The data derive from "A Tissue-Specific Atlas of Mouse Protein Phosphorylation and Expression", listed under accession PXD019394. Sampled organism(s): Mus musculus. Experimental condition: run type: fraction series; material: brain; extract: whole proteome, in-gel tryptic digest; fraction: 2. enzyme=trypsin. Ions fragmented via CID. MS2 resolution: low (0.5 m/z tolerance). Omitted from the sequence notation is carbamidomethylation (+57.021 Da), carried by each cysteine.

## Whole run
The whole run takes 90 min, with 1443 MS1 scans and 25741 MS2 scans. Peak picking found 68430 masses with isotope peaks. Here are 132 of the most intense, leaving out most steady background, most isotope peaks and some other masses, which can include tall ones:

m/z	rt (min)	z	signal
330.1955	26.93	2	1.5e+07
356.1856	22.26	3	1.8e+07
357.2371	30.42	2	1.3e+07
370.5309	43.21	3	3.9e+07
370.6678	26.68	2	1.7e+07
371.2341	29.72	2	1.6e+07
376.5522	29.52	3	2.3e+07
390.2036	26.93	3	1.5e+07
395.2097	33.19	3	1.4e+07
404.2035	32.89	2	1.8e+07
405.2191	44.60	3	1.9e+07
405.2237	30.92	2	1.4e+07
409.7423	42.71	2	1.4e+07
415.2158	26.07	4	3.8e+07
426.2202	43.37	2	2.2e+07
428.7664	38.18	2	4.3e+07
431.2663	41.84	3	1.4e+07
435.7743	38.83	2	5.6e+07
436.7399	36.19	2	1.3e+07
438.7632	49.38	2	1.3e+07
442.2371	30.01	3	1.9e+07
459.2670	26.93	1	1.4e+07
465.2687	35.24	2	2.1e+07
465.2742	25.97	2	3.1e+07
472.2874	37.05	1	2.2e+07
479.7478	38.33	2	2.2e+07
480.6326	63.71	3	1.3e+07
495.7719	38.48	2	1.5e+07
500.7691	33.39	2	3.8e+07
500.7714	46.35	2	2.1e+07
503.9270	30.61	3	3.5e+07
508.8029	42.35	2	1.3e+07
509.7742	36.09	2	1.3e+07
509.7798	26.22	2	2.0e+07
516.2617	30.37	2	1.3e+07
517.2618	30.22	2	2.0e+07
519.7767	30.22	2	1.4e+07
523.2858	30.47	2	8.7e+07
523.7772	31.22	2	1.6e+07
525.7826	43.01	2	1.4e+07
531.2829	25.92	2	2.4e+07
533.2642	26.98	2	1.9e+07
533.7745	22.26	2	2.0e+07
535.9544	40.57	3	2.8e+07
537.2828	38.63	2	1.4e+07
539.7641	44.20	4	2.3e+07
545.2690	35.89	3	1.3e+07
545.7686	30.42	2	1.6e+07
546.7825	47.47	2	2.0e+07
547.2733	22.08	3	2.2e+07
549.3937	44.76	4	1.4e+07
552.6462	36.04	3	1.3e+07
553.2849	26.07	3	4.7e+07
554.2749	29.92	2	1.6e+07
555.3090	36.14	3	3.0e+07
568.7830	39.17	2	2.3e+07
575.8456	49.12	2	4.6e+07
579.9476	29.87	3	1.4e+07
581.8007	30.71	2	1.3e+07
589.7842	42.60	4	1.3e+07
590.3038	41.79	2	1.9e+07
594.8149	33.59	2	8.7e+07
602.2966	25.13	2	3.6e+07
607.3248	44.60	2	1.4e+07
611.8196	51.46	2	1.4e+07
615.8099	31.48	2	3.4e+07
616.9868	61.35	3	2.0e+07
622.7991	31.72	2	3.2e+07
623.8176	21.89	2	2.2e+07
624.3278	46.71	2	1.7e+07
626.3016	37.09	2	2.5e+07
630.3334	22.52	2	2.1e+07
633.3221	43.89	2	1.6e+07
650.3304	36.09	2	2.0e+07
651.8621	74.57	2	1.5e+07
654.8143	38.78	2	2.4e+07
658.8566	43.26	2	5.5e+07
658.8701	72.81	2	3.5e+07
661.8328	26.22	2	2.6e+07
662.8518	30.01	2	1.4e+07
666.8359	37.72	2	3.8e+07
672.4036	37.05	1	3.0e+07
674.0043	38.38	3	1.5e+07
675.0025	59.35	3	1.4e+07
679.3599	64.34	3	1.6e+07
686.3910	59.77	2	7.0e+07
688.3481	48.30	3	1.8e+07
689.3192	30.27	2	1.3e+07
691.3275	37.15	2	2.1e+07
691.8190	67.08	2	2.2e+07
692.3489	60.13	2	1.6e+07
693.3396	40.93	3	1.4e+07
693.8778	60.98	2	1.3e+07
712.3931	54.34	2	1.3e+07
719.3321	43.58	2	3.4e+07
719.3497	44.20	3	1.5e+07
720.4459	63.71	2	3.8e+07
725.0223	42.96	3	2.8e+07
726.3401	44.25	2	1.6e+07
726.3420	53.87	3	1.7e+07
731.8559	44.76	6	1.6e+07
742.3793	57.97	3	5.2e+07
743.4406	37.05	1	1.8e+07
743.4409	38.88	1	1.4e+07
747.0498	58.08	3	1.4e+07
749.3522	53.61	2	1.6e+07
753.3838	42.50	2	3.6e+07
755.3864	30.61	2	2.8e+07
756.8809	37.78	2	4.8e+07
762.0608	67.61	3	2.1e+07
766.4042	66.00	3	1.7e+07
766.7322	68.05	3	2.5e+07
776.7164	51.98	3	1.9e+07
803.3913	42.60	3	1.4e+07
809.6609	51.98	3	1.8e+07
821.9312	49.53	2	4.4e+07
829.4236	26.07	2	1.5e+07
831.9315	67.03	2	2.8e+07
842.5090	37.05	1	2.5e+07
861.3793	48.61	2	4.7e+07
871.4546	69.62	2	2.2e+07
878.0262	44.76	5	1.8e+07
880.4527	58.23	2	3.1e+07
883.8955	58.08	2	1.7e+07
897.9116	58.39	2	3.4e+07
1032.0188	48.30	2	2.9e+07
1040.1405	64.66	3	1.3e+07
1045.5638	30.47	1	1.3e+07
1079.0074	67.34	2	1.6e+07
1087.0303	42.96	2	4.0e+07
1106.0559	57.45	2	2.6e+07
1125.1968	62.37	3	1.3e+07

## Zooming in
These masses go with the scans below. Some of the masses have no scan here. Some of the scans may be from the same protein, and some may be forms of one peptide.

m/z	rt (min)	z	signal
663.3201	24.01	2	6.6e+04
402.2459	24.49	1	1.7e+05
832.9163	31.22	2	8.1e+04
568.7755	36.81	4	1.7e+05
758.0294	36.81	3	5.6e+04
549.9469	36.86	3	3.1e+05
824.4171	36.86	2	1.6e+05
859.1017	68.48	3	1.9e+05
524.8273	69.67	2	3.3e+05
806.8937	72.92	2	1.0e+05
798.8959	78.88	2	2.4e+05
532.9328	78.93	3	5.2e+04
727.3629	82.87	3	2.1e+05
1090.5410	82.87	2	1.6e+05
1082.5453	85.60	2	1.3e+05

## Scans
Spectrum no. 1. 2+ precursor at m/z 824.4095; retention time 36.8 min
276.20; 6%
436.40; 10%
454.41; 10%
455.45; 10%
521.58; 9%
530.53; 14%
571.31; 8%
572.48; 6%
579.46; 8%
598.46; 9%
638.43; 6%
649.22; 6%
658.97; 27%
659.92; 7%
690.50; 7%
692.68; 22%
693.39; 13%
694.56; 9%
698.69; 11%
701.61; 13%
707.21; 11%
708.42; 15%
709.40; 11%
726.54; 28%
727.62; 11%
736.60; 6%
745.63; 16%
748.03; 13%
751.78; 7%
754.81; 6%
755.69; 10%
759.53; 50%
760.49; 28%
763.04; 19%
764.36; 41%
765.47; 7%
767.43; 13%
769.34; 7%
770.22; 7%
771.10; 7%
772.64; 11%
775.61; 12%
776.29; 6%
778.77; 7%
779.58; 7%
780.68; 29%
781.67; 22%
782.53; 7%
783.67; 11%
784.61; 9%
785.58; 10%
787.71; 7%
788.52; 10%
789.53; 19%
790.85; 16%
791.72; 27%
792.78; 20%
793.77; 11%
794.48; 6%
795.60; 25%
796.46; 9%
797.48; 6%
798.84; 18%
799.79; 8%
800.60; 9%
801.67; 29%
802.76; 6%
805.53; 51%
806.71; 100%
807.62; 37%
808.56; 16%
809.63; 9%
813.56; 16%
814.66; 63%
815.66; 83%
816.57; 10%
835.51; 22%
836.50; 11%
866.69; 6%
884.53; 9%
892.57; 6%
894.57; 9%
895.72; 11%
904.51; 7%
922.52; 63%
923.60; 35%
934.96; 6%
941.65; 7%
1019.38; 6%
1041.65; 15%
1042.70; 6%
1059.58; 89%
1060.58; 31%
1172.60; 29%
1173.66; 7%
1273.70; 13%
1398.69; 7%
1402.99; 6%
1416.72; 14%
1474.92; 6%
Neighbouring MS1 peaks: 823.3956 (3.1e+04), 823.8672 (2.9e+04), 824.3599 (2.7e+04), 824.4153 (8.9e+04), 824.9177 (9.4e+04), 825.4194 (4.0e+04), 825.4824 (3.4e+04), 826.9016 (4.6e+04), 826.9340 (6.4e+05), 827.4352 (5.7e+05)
Assigned peaks:
- 579.46: y5
- 764.36: y7
- 835.51: y8
- 922.52: y9
- 1059.58: y10
- 530.53: y10(2+)
- 1172.60: y11
- 1273.70: y12
- 701.61: y13(2+)
- 726.54: b6
- 813.56: b7
- 884.53: b8
- 941.65: b9
- 690.50: y6-17
- 904.51: y9-18
- 571.31: b5-18
- 708.42: b6-18
- 1041.65: a10 or y10-18
- 815.66: p-18(2+)
- 727.62: b6 13C
- 765.47: y7 13C
- 836.50: y8 13C
- 923.60: y9 13C
- 1060.58: y10 13C
- 1173.66: y11 13C
First choice: VFQTLHSAGQSSMVR [90%]
Protein: Huntingtin (Htt, P42859)

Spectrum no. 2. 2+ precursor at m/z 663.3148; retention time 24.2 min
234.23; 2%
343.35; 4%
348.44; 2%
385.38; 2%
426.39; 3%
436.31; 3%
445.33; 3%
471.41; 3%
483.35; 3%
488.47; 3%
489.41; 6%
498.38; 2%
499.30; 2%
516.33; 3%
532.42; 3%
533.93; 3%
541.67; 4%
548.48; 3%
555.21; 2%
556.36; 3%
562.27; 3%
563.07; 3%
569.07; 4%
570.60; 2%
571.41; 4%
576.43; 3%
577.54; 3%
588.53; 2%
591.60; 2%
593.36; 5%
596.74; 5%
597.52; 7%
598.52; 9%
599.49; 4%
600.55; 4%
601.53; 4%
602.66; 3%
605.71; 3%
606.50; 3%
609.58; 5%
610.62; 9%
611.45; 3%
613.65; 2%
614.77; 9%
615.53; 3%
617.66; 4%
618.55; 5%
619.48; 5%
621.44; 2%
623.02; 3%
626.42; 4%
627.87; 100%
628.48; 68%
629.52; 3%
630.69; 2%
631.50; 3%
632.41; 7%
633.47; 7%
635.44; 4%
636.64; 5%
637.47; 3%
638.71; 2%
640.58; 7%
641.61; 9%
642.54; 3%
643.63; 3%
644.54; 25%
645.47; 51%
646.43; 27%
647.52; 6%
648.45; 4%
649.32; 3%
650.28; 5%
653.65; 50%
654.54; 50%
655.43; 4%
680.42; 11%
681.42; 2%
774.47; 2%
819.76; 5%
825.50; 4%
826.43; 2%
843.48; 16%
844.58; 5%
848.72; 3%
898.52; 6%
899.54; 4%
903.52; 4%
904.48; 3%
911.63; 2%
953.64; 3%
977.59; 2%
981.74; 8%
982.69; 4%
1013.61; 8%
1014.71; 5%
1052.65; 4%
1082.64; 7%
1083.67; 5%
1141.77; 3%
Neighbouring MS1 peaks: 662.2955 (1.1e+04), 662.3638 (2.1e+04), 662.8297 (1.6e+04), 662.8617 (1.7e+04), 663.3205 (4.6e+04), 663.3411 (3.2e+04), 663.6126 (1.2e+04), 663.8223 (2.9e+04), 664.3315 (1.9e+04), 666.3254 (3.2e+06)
Assigned peaks:
- 593.36: y7
- 680.42: y8
- 843.48: y9
- 1013.61: y11
- 614.77: y13(2+)
- 483.35: b5
- 825.50: y9-18
- 628.48: b6-18
- 654.54: p-18(2+)
- 681.42: y8 13C
- 844.58: y9 13C
- 1014.71: y11 13C
First choice: PSQGLYSSSAGSGK [90%]
Protein: E3 ubiquitin-protein ligase UBR5 (Ubr5, Q80TP3)

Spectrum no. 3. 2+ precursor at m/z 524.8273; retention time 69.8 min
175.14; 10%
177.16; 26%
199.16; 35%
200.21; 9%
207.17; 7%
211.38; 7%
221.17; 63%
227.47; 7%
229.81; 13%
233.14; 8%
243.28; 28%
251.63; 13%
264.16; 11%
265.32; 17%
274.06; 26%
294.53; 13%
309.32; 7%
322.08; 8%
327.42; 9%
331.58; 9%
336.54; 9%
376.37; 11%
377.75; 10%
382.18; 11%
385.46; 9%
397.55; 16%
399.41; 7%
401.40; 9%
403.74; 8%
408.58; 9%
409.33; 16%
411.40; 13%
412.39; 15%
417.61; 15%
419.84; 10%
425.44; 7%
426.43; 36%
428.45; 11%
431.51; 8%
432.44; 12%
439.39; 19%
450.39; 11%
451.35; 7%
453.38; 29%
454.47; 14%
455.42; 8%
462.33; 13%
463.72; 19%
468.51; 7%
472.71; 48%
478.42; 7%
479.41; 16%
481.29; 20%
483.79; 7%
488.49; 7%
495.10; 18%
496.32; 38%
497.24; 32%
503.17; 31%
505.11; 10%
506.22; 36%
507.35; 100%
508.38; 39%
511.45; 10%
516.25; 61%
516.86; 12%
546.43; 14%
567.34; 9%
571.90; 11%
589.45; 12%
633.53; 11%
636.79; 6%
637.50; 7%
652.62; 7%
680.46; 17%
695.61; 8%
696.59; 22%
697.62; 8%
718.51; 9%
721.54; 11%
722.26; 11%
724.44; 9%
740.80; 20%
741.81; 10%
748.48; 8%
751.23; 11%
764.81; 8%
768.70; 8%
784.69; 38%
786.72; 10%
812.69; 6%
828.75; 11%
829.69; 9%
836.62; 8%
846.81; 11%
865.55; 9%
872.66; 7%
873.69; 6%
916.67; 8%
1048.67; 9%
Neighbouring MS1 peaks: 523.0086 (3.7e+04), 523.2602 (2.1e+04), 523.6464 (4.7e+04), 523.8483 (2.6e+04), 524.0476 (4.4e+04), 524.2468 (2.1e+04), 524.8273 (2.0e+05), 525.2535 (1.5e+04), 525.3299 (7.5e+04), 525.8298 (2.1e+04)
Assigned peaks: no assignments
First choice: unassigned

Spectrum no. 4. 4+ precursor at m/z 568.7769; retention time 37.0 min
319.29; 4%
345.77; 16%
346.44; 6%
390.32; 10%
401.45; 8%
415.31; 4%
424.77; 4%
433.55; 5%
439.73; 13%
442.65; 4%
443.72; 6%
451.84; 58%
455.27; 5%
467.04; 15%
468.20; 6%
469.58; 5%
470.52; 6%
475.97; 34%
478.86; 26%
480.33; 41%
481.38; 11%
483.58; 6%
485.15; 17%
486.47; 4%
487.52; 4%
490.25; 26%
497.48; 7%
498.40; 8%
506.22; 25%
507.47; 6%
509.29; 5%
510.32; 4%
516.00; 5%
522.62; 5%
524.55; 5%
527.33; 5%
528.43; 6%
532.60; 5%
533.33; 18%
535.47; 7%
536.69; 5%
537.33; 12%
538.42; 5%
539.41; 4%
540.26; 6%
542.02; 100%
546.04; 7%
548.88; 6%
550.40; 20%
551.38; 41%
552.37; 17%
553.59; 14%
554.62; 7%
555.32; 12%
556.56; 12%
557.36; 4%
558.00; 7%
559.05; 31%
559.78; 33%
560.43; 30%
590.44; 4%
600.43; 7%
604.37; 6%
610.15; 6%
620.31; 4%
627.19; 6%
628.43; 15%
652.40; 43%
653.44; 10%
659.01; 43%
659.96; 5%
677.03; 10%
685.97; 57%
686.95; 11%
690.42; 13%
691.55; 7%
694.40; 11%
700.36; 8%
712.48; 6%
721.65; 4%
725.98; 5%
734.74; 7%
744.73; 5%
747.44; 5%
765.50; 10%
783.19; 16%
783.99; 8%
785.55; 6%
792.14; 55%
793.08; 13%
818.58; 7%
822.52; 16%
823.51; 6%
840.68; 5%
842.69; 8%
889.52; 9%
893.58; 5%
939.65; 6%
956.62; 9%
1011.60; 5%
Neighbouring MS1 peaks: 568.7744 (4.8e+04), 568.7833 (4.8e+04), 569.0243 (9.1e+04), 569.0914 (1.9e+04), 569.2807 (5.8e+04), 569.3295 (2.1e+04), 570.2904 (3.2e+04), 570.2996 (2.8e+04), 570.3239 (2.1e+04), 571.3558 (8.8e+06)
Assigned peaks:
- 480.33: y4
- 690.42: y6
- 345.77: y6(2+)
- 451.84: y8(2+)
- 659.01: y12(2+)
- 439.73: y12(3+)
- 498.40: b4
- 956.62: b9
- 478.86: b9(2+)
- 685.97: b13(2+)
- 792.14: b15(2+)
- 551.38: b5-18
- 628.43: b12(2+) or a6
- 677.03: b13-18(2+) or y19(3+)
- 481.38: y4 13C
- 552.37: b5-18 13C
- 691.55: y6 13C
First choice: PFRPASEGNPSDDPDPLPAHR [99%]
Protein: E3 ubiquitin-protein ligase UBR5 (Ubr5, Q80TP3)

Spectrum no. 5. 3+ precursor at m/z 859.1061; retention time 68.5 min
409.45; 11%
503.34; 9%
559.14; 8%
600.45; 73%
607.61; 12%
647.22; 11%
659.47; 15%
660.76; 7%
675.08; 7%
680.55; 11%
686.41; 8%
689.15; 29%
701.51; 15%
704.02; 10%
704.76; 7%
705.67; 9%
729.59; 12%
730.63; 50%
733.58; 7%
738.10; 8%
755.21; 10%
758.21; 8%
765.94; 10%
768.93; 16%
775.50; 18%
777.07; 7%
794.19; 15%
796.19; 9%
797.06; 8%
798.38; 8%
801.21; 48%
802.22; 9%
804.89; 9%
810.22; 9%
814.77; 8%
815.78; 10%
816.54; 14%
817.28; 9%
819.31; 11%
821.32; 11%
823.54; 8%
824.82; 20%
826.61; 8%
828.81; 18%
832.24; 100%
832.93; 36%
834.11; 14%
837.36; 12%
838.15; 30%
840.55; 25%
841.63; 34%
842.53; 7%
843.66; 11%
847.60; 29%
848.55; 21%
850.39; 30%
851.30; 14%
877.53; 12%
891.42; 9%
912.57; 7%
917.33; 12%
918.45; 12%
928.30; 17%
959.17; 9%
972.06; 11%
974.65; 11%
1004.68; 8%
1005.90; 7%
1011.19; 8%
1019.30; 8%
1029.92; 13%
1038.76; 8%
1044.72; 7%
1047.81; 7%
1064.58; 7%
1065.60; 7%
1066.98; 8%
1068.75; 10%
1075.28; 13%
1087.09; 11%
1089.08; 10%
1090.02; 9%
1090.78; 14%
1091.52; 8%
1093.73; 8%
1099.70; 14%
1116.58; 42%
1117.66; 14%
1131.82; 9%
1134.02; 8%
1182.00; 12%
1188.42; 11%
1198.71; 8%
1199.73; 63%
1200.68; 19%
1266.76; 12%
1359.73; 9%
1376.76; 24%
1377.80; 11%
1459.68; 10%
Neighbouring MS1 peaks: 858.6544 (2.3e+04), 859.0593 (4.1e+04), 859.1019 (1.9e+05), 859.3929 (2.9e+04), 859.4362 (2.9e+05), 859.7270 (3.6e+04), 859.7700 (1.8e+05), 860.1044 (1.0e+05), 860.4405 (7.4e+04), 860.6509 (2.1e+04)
Assigned peaks:
- 409.45: y3
- 680.55: y6
- 974.65: y8
- 1199.73: y10
- 600.45: y10(2+)
- 1459.68: y12
- 730.63: y12(2+)
- 959.17: y16(2+)
- 1089.08: y18(2+)
- 659.47: b6
- 1116.58: b10
- 607.61: b11(2+)
- 1376.76: b12
- 689.15: b12(2+)
- 801.21: b14(2+)
- 1075.28: b19-18(2+)
- 1117.66: b10 13C
- 1200.68: y10 13C
- 1377.80: b12 13C
First choice: VIGEFLSNQQPYPQFM[Oxidation]ATVVYK [90%]
Protein: Huntingtin (Htt, P42859)

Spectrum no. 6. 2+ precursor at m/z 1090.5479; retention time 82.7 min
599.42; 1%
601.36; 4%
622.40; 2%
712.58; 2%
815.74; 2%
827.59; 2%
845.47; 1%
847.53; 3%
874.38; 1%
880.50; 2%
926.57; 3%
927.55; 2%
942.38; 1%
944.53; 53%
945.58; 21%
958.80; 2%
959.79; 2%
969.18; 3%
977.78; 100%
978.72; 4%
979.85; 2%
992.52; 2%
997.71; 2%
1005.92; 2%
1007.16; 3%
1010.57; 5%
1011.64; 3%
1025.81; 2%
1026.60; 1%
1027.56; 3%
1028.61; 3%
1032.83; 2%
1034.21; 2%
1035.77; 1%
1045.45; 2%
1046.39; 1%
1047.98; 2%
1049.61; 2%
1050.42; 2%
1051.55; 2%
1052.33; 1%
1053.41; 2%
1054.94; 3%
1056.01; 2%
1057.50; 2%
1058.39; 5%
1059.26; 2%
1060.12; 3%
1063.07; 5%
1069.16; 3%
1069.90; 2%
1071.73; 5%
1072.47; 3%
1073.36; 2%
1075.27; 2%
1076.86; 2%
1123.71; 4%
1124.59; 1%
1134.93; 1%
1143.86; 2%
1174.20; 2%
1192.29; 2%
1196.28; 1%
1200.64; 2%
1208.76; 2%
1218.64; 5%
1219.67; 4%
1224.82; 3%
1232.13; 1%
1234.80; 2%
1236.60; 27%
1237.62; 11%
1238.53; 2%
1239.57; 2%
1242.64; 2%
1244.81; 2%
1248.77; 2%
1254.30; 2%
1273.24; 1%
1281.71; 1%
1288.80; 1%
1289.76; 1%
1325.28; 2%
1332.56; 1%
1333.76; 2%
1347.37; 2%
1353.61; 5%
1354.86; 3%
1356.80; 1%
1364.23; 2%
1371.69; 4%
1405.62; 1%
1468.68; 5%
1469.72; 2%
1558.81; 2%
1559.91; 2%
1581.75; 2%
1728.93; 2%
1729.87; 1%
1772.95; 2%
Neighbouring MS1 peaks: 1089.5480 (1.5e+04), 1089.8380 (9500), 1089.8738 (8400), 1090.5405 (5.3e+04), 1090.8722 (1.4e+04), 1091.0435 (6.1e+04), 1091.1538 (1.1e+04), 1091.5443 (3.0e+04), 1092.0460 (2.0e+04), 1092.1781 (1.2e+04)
Assigned peaks:
- 622.40: y5
- 847.53: y7
- 944.53: y8
- 1353.61: y11
- 1468.68: y12
- 1581.75: y13
- 1728.93: y14
- 977.78: y16(2+)
- 827.59: b7
- 1236.60: b10
- 1558.81: b13
- 1772.95: b15
- 1072.47: b9-17
- 1218.64: b10-18
- 1208.76: a10
- 945.58: y8 13C
- 1073.36: b9-17 13C
- 1237.62: b10 13C
- 1469.72: y12 13C
- 1559.91: b13 13C
- 1729.87: y14 13C
First choice: ILPQFLDDFFPPQDVM[Oxidation]NK [90%]
Protein: Huntingtin (Htt, P42859)

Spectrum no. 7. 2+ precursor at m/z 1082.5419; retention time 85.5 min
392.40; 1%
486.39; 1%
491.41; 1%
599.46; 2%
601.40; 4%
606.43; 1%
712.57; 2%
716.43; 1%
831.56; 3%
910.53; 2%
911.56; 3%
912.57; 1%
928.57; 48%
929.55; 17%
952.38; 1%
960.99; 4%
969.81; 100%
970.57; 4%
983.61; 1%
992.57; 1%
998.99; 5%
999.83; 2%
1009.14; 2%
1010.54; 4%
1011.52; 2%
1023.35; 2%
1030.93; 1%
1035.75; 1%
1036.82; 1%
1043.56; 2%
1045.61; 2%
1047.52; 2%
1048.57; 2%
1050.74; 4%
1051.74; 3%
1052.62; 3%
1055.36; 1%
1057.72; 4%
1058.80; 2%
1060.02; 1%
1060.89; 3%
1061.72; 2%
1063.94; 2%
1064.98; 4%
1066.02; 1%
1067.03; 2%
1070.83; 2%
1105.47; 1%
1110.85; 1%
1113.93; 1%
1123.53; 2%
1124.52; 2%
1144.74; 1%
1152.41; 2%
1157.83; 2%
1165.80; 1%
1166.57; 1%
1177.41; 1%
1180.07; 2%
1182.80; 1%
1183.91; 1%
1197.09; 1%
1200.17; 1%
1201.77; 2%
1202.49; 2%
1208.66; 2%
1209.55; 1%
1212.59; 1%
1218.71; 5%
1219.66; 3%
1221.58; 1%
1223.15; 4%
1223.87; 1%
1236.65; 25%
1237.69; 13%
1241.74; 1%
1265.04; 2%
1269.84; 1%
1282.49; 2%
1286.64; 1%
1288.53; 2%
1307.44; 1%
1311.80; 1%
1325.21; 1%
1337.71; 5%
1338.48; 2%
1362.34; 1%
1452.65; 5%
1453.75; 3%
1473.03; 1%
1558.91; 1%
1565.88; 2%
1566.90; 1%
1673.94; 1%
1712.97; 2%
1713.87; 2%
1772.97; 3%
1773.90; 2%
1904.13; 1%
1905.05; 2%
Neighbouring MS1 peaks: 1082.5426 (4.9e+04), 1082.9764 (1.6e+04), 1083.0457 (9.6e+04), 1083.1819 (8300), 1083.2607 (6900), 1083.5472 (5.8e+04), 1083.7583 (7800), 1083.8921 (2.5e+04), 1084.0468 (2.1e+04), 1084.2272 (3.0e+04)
Compared with scan 6, this peptide measures about 16.01 Da lighter. Shared peaks include scan 6's b10 and b15. Shifted by that mass: that scan's y7 to 831.56, y8 to 928.57, y11 to 1337.71, y12 to 1452.65, y13 to 1565.88.
Assigned peaks:
- 831.56: y7
- 928.57: y8
- 1337.71: y11
- 1452.65: y12
- 1565.88: y13
- 1712.97: y14
- 969.81: y16(2+)
- 1236.65: b10
- 1772.97: b15
- 910.53: y8-18
- 911.56: y8-17
- 1057.72: y9-18
- 1218.71: b10-18
- 1208.66: a10
- 912.57: y8-17 13C
- 929.55: y8 13C
- 1058.80: y9-18 13C
- 1237.69: b10 13C
- 1453.75: y12 13C
- 1566.90: y13 13C
- 1713.87: y14 13C
- 1773.90: b15 13C
First choice: ILPQFLDDFFPPQDVMNK [99%]
Protein: Huntingtin (Htt, P42859)

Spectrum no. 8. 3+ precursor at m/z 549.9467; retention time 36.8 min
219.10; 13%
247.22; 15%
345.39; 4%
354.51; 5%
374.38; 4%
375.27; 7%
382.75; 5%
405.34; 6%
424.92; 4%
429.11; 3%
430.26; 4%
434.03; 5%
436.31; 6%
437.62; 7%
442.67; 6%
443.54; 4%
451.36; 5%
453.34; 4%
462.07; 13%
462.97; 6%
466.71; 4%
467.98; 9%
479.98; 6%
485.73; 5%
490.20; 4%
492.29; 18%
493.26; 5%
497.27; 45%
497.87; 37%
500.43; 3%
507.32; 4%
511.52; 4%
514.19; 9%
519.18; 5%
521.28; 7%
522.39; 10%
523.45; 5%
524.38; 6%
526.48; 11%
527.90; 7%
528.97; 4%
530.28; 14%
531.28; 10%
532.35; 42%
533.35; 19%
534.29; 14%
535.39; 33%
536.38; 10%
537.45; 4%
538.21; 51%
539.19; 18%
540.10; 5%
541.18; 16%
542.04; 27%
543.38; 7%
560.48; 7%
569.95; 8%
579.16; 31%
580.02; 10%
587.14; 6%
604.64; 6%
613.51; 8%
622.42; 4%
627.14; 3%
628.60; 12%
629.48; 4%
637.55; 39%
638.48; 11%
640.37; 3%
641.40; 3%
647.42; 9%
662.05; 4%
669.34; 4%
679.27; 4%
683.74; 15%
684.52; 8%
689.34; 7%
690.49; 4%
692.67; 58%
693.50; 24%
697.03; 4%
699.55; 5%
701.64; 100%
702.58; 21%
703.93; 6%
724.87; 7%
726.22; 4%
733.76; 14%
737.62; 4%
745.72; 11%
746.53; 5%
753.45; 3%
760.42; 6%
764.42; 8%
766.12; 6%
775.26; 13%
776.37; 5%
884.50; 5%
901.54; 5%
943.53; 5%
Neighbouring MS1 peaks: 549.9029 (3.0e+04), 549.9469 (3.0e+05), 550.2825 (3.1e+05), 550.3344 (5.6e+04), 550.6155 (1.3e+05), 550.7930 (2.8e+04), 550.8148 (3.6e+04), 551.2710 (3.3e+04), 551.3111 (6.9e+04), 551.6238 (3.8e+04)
Same neutral mass as scan 1, at another charge and at about the same time. The peaks in common include that scan's b8, y7, y10(2+) and y13(2+).
Assigned peaks:
- 405.34: y3
- 492.29: y4
- 764.42: y7
- 530.28: y10(2+)
- 637.55: y12(2+)
- 701.64: y13(2+)
- 775.26: y14(2+)
- 247.22: b2
- 375.27: b3
- 884.50: b8
- 535.39: b10(2+)
- 526.48: b10-18(2+)
- 569.95: b11-18(2+)
- 613.51: b12-18(2+)
- 219.10: a2
- 579.16: y5 or b11(2+)
- 493.26: y4 13C
First choice: VFQTLHSAGQSSMVR [99%]
Protein: Huntingtin (Htt, P42859)

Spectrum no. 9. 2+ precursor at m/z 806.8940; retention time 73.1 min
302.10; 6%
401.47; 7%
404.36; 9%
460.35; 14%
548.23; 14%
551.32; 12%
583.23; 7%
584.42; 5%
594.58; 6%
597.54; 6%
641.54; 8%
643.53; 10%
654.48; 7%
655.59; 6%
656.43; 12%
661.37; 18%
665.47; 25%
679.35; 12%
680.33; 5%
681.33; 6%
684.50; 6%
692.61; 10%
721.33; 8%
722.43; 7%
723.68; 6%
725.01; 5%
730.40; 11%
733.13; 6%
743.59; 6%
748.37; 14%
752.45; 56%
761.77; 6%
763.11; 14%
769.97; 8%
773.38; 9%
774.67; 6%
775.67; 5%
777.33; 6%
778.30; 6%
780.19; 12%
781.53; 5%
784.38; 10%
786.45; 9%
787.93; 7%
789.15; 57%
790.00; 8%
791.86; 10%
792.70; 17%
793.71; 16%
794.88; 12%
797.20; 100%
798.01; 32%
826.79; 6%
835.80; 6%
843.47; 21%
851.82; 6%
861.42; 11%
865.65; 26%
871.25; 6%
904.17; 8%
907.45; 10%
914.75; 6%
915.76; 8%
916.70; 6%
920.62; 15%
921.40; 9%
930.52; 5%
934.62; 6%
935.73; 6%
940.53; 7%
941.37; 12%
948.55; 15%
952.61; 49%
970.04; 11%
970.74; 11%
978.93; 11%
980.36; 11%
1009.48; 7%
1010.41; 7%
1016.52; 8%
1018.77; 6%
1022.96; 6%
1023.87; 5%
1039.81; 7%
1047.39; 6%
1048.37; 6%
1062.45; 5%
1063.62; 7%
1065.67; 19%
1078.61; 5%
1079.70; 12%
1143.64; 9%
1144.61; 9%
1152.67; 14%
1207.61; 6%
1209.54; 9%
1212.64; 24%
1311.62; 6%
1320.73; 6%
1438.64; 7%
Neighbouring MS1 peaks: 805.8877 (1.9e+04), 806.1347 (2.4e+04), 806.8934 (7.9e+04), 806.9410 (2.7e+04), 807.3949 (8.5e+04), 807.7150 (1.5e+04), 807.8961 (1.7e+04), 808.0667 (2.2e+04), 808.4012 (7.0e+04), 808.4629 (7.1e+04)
Assigned peaks:
- 404.36: y3
- 551.32: y4
- 665.47: y5
- 752.45: y6
- 865.65: y7
- 952.61: y8
- 1065.67: y9
- 1212.64: y10
- 656.43: y11(2+)
- 302.10: b2
- 548.23: b4
- 661.37: b5
- 748.37: b6
- 861.42: b7
- 948.55: b8
- 1062.45: b9
- 1209.54: b10
- 1438.64: b12
- 934.62: y8-18
- 730.40: b6-18
- 843.47: b7-18
- 930.52: b8-18
First choice: DWVM[Oxidation]LSLSNFTQR [99%]
Protein: Huntingtin (Htt, P42859)

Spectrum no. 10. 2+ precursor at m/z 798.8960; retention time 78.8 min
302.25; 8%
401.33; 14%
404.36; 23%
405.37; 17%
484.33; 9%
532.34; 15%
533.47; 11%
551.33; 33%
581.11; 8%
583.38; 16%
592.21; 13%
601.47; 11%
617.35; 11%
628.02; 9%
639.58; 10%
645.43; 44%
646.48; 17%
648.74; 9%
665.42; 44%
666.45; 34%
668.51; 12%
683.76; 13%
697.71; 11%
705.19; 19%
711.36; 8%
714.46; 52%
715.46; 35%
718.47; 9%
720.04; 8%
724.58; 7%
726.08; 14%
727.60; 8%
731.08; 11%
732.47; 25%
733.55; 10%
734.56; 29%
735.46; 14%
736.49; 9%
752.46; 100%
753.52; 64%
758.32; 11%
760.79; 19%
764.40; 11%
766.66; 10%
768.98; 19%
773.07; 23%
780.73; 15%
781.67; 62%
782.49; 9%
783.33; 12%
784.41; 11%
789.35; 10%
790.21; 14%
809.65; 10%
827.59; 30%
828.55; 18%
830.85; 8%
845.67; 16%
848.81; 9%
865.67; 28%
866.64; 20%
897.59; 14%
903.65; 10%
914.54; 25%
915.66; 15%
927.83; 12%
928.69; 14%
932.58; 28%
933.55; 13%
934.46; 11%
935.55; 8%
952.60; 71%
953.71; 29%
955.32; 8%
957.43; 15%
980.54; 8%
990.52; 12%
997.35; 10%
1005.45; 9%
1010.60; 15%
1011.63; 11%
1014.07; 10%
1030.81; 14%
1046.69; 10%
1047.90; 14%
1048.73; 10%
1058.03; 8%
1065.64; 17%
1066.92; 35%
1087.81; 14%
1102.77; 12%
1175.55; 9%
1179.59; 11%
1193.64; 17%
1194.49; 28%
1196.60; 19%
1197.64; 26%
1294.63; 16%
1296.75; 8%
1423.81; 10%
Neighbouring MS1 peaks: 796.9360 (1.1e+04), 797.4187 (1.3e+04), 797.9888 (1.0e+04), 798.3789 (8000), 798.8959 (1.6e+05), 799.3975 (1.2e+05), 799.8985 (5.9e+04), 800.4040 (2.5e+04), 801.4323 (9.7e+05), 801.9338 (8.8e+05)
Against scan 9, the neutral mass is about 16.00 Da lighter. Shared peaks include scan 9's b2, y3, y4, y5, y6, y7, y8 and y9. Moved by the same mass: that scan's b4 to 532.34, b5 to 645.43, b6 to 732.47, b8 to 932.58, b9 to 1046.69.
Assigned peaks:
- 404.36: y3
- 551.33: y4
- 665.42: y5
- 752.46: y6
- 865.67: y7
- 952.60: y8
- 1065.64: y9
- 1196.60: y10
- 302.25: b2
- 401.33: b3
- 532.34: b4
- 645.43: b5
- 732.47: b6
- 932.58: b8
- 1046.69: b9
- 1193.64: b10
- 1294.63: b11
- 714.46: b6-18
- 827.59: b7-18
- 914.54: b8-18
- 617.35: a5
- 790.21: p-18(2+)
- 646.48: b5 13C
- 733.55: b6 13C
- 753.52: y6 13C
- 828.55: b7-18 13C
- 866.64: y7 13C
- 915.66: b8-18 13C
- 933.55: b8 13C
- 953.71: y8 13C
First choice: DWVMLSLSNFTQR [99%]
Protein: Huntingtin (Htt, P42859)

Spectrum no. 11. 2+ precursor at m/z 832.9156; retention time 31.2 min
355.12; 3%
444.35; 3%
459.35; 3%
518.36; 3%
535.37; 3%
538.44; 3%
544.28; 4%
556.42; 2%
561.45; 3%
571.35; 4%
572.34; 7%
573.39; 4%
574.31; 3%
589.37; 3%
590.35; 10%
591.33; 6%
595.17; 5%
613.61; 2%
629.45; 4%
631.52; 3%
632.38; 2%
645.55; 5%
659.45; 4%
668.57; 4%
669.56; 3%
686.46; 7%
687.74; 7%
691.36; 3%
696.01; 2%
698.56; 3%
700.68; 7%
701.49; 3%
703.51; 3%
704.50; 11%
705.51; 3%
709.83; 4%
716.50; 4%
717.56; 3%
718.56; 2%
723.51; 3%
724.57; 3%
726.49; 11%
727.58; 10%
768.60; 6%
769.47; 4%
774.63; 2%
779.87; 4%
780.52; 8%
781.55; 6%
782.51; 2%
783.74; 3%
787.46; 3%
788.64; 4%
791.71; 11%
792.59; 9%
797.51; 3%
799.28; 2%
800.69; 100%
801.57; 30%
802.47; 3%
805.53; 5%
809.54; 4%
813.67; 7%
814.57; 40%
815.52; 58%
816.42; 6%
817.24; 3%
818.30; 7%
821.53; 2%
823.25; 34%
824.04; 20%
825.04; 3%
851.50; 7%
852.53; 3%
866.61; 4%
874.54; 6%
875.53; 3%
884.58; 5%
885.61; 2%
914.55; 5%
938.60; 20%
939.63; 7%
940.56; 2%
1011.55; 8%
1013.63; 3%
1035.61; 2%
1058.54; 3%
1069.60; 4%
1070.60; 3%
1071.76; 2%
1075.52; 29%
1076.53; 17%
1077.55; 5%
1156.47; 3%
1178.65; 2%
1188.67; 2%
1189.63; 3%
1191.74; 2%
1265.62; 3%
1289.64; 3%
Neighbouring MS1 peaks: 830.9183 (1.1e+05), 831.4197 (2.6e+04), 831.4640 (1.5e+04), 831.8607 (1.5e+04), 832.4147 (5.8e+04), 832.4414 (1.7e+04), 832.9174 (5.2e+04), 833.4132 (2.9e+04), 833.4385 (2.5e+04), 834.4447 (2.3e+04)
Assigned peaks:
- 723.51: y6
- 780.52: y7
- 851.50: y8
- 938.60: y9
- 1075.52: y10
- 1188.67: y11
- 1289.64: y12
- 589.37: b5
- 726.49: b6
- 884.58: b8
- 1069.60: b10
- 1058.54: y10-17
- 459.35: b4-17
- 571.35: b5-18
- 572.34: b5-17
- 866.61: b8-18
- 561.45: a5
- 698.56: a6
- 823.25: p-18(2+)
- 852.53: y8 13C
- 885.61: b8 13C
- 939.63: y9 13C
- 1070.60: b10 13C
- 1076.53: y10 13C
First choice: VFQTLHSAGQSSM[Oxidation]VR at M+1 [99%]
Protein: Huntingtin (Htt, P42859)

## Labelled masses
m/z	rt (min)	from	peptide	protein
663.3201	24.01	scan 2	PSQGLYSSSAGSGK	Ubr5
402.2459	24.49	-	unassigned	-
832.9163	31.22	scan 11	VFQTLHSAGQSSM[Oxidation]VR at M+1	Htt
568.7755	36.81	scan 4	PFRPASEGNPSDDPDPLPAHR	Ubr5
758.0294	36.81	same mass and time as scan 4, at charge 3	PFRPASEGNPSDDPDPLPAHR	Ubr5
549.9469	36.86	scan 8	VFQTLHSAGQSSMVR	Htt
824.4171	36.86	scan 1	VFQTLHSAGQSSMVR	Htt
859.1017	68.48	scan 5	VIGEFLSNQQPYPQFM[Oxidation]ATVVYK	Htt
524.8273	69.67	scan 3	unassigned	-
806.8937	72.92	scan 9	DWVM[Oxidation]LSLSNFTQR	Htt
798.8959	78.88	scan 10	DWVMLSLSNFTQR	Htt
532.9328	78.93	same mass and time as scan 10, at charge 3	DWVMLSLSNFTQR	Htt
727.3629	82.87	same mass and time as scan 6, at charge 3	ILPQFLDDFFPPQDVM[Oxidation]NK	Htt
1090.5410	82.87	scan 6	ILPQFLDDFFPPQDVM[Oxidation]NK	Htt
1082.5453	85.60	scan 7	ILPQFLDDFFPPQDVMNK	Htt

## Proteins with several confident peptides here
- Scans 1, 5, 6, 7, 8, 9, 10 and 11: 4 peptides of Huntingtin (Htt, P42859). These scans cover residues 2956-3023 of its 3119 residues.
- Scans 2 and 4: 2 peptides of E3 ubiquitin-protein ligase UBR5 (Ubr5, Q80TP3). These scans cover residues 2064-2077 and 2368-2388 of its 2792 residues.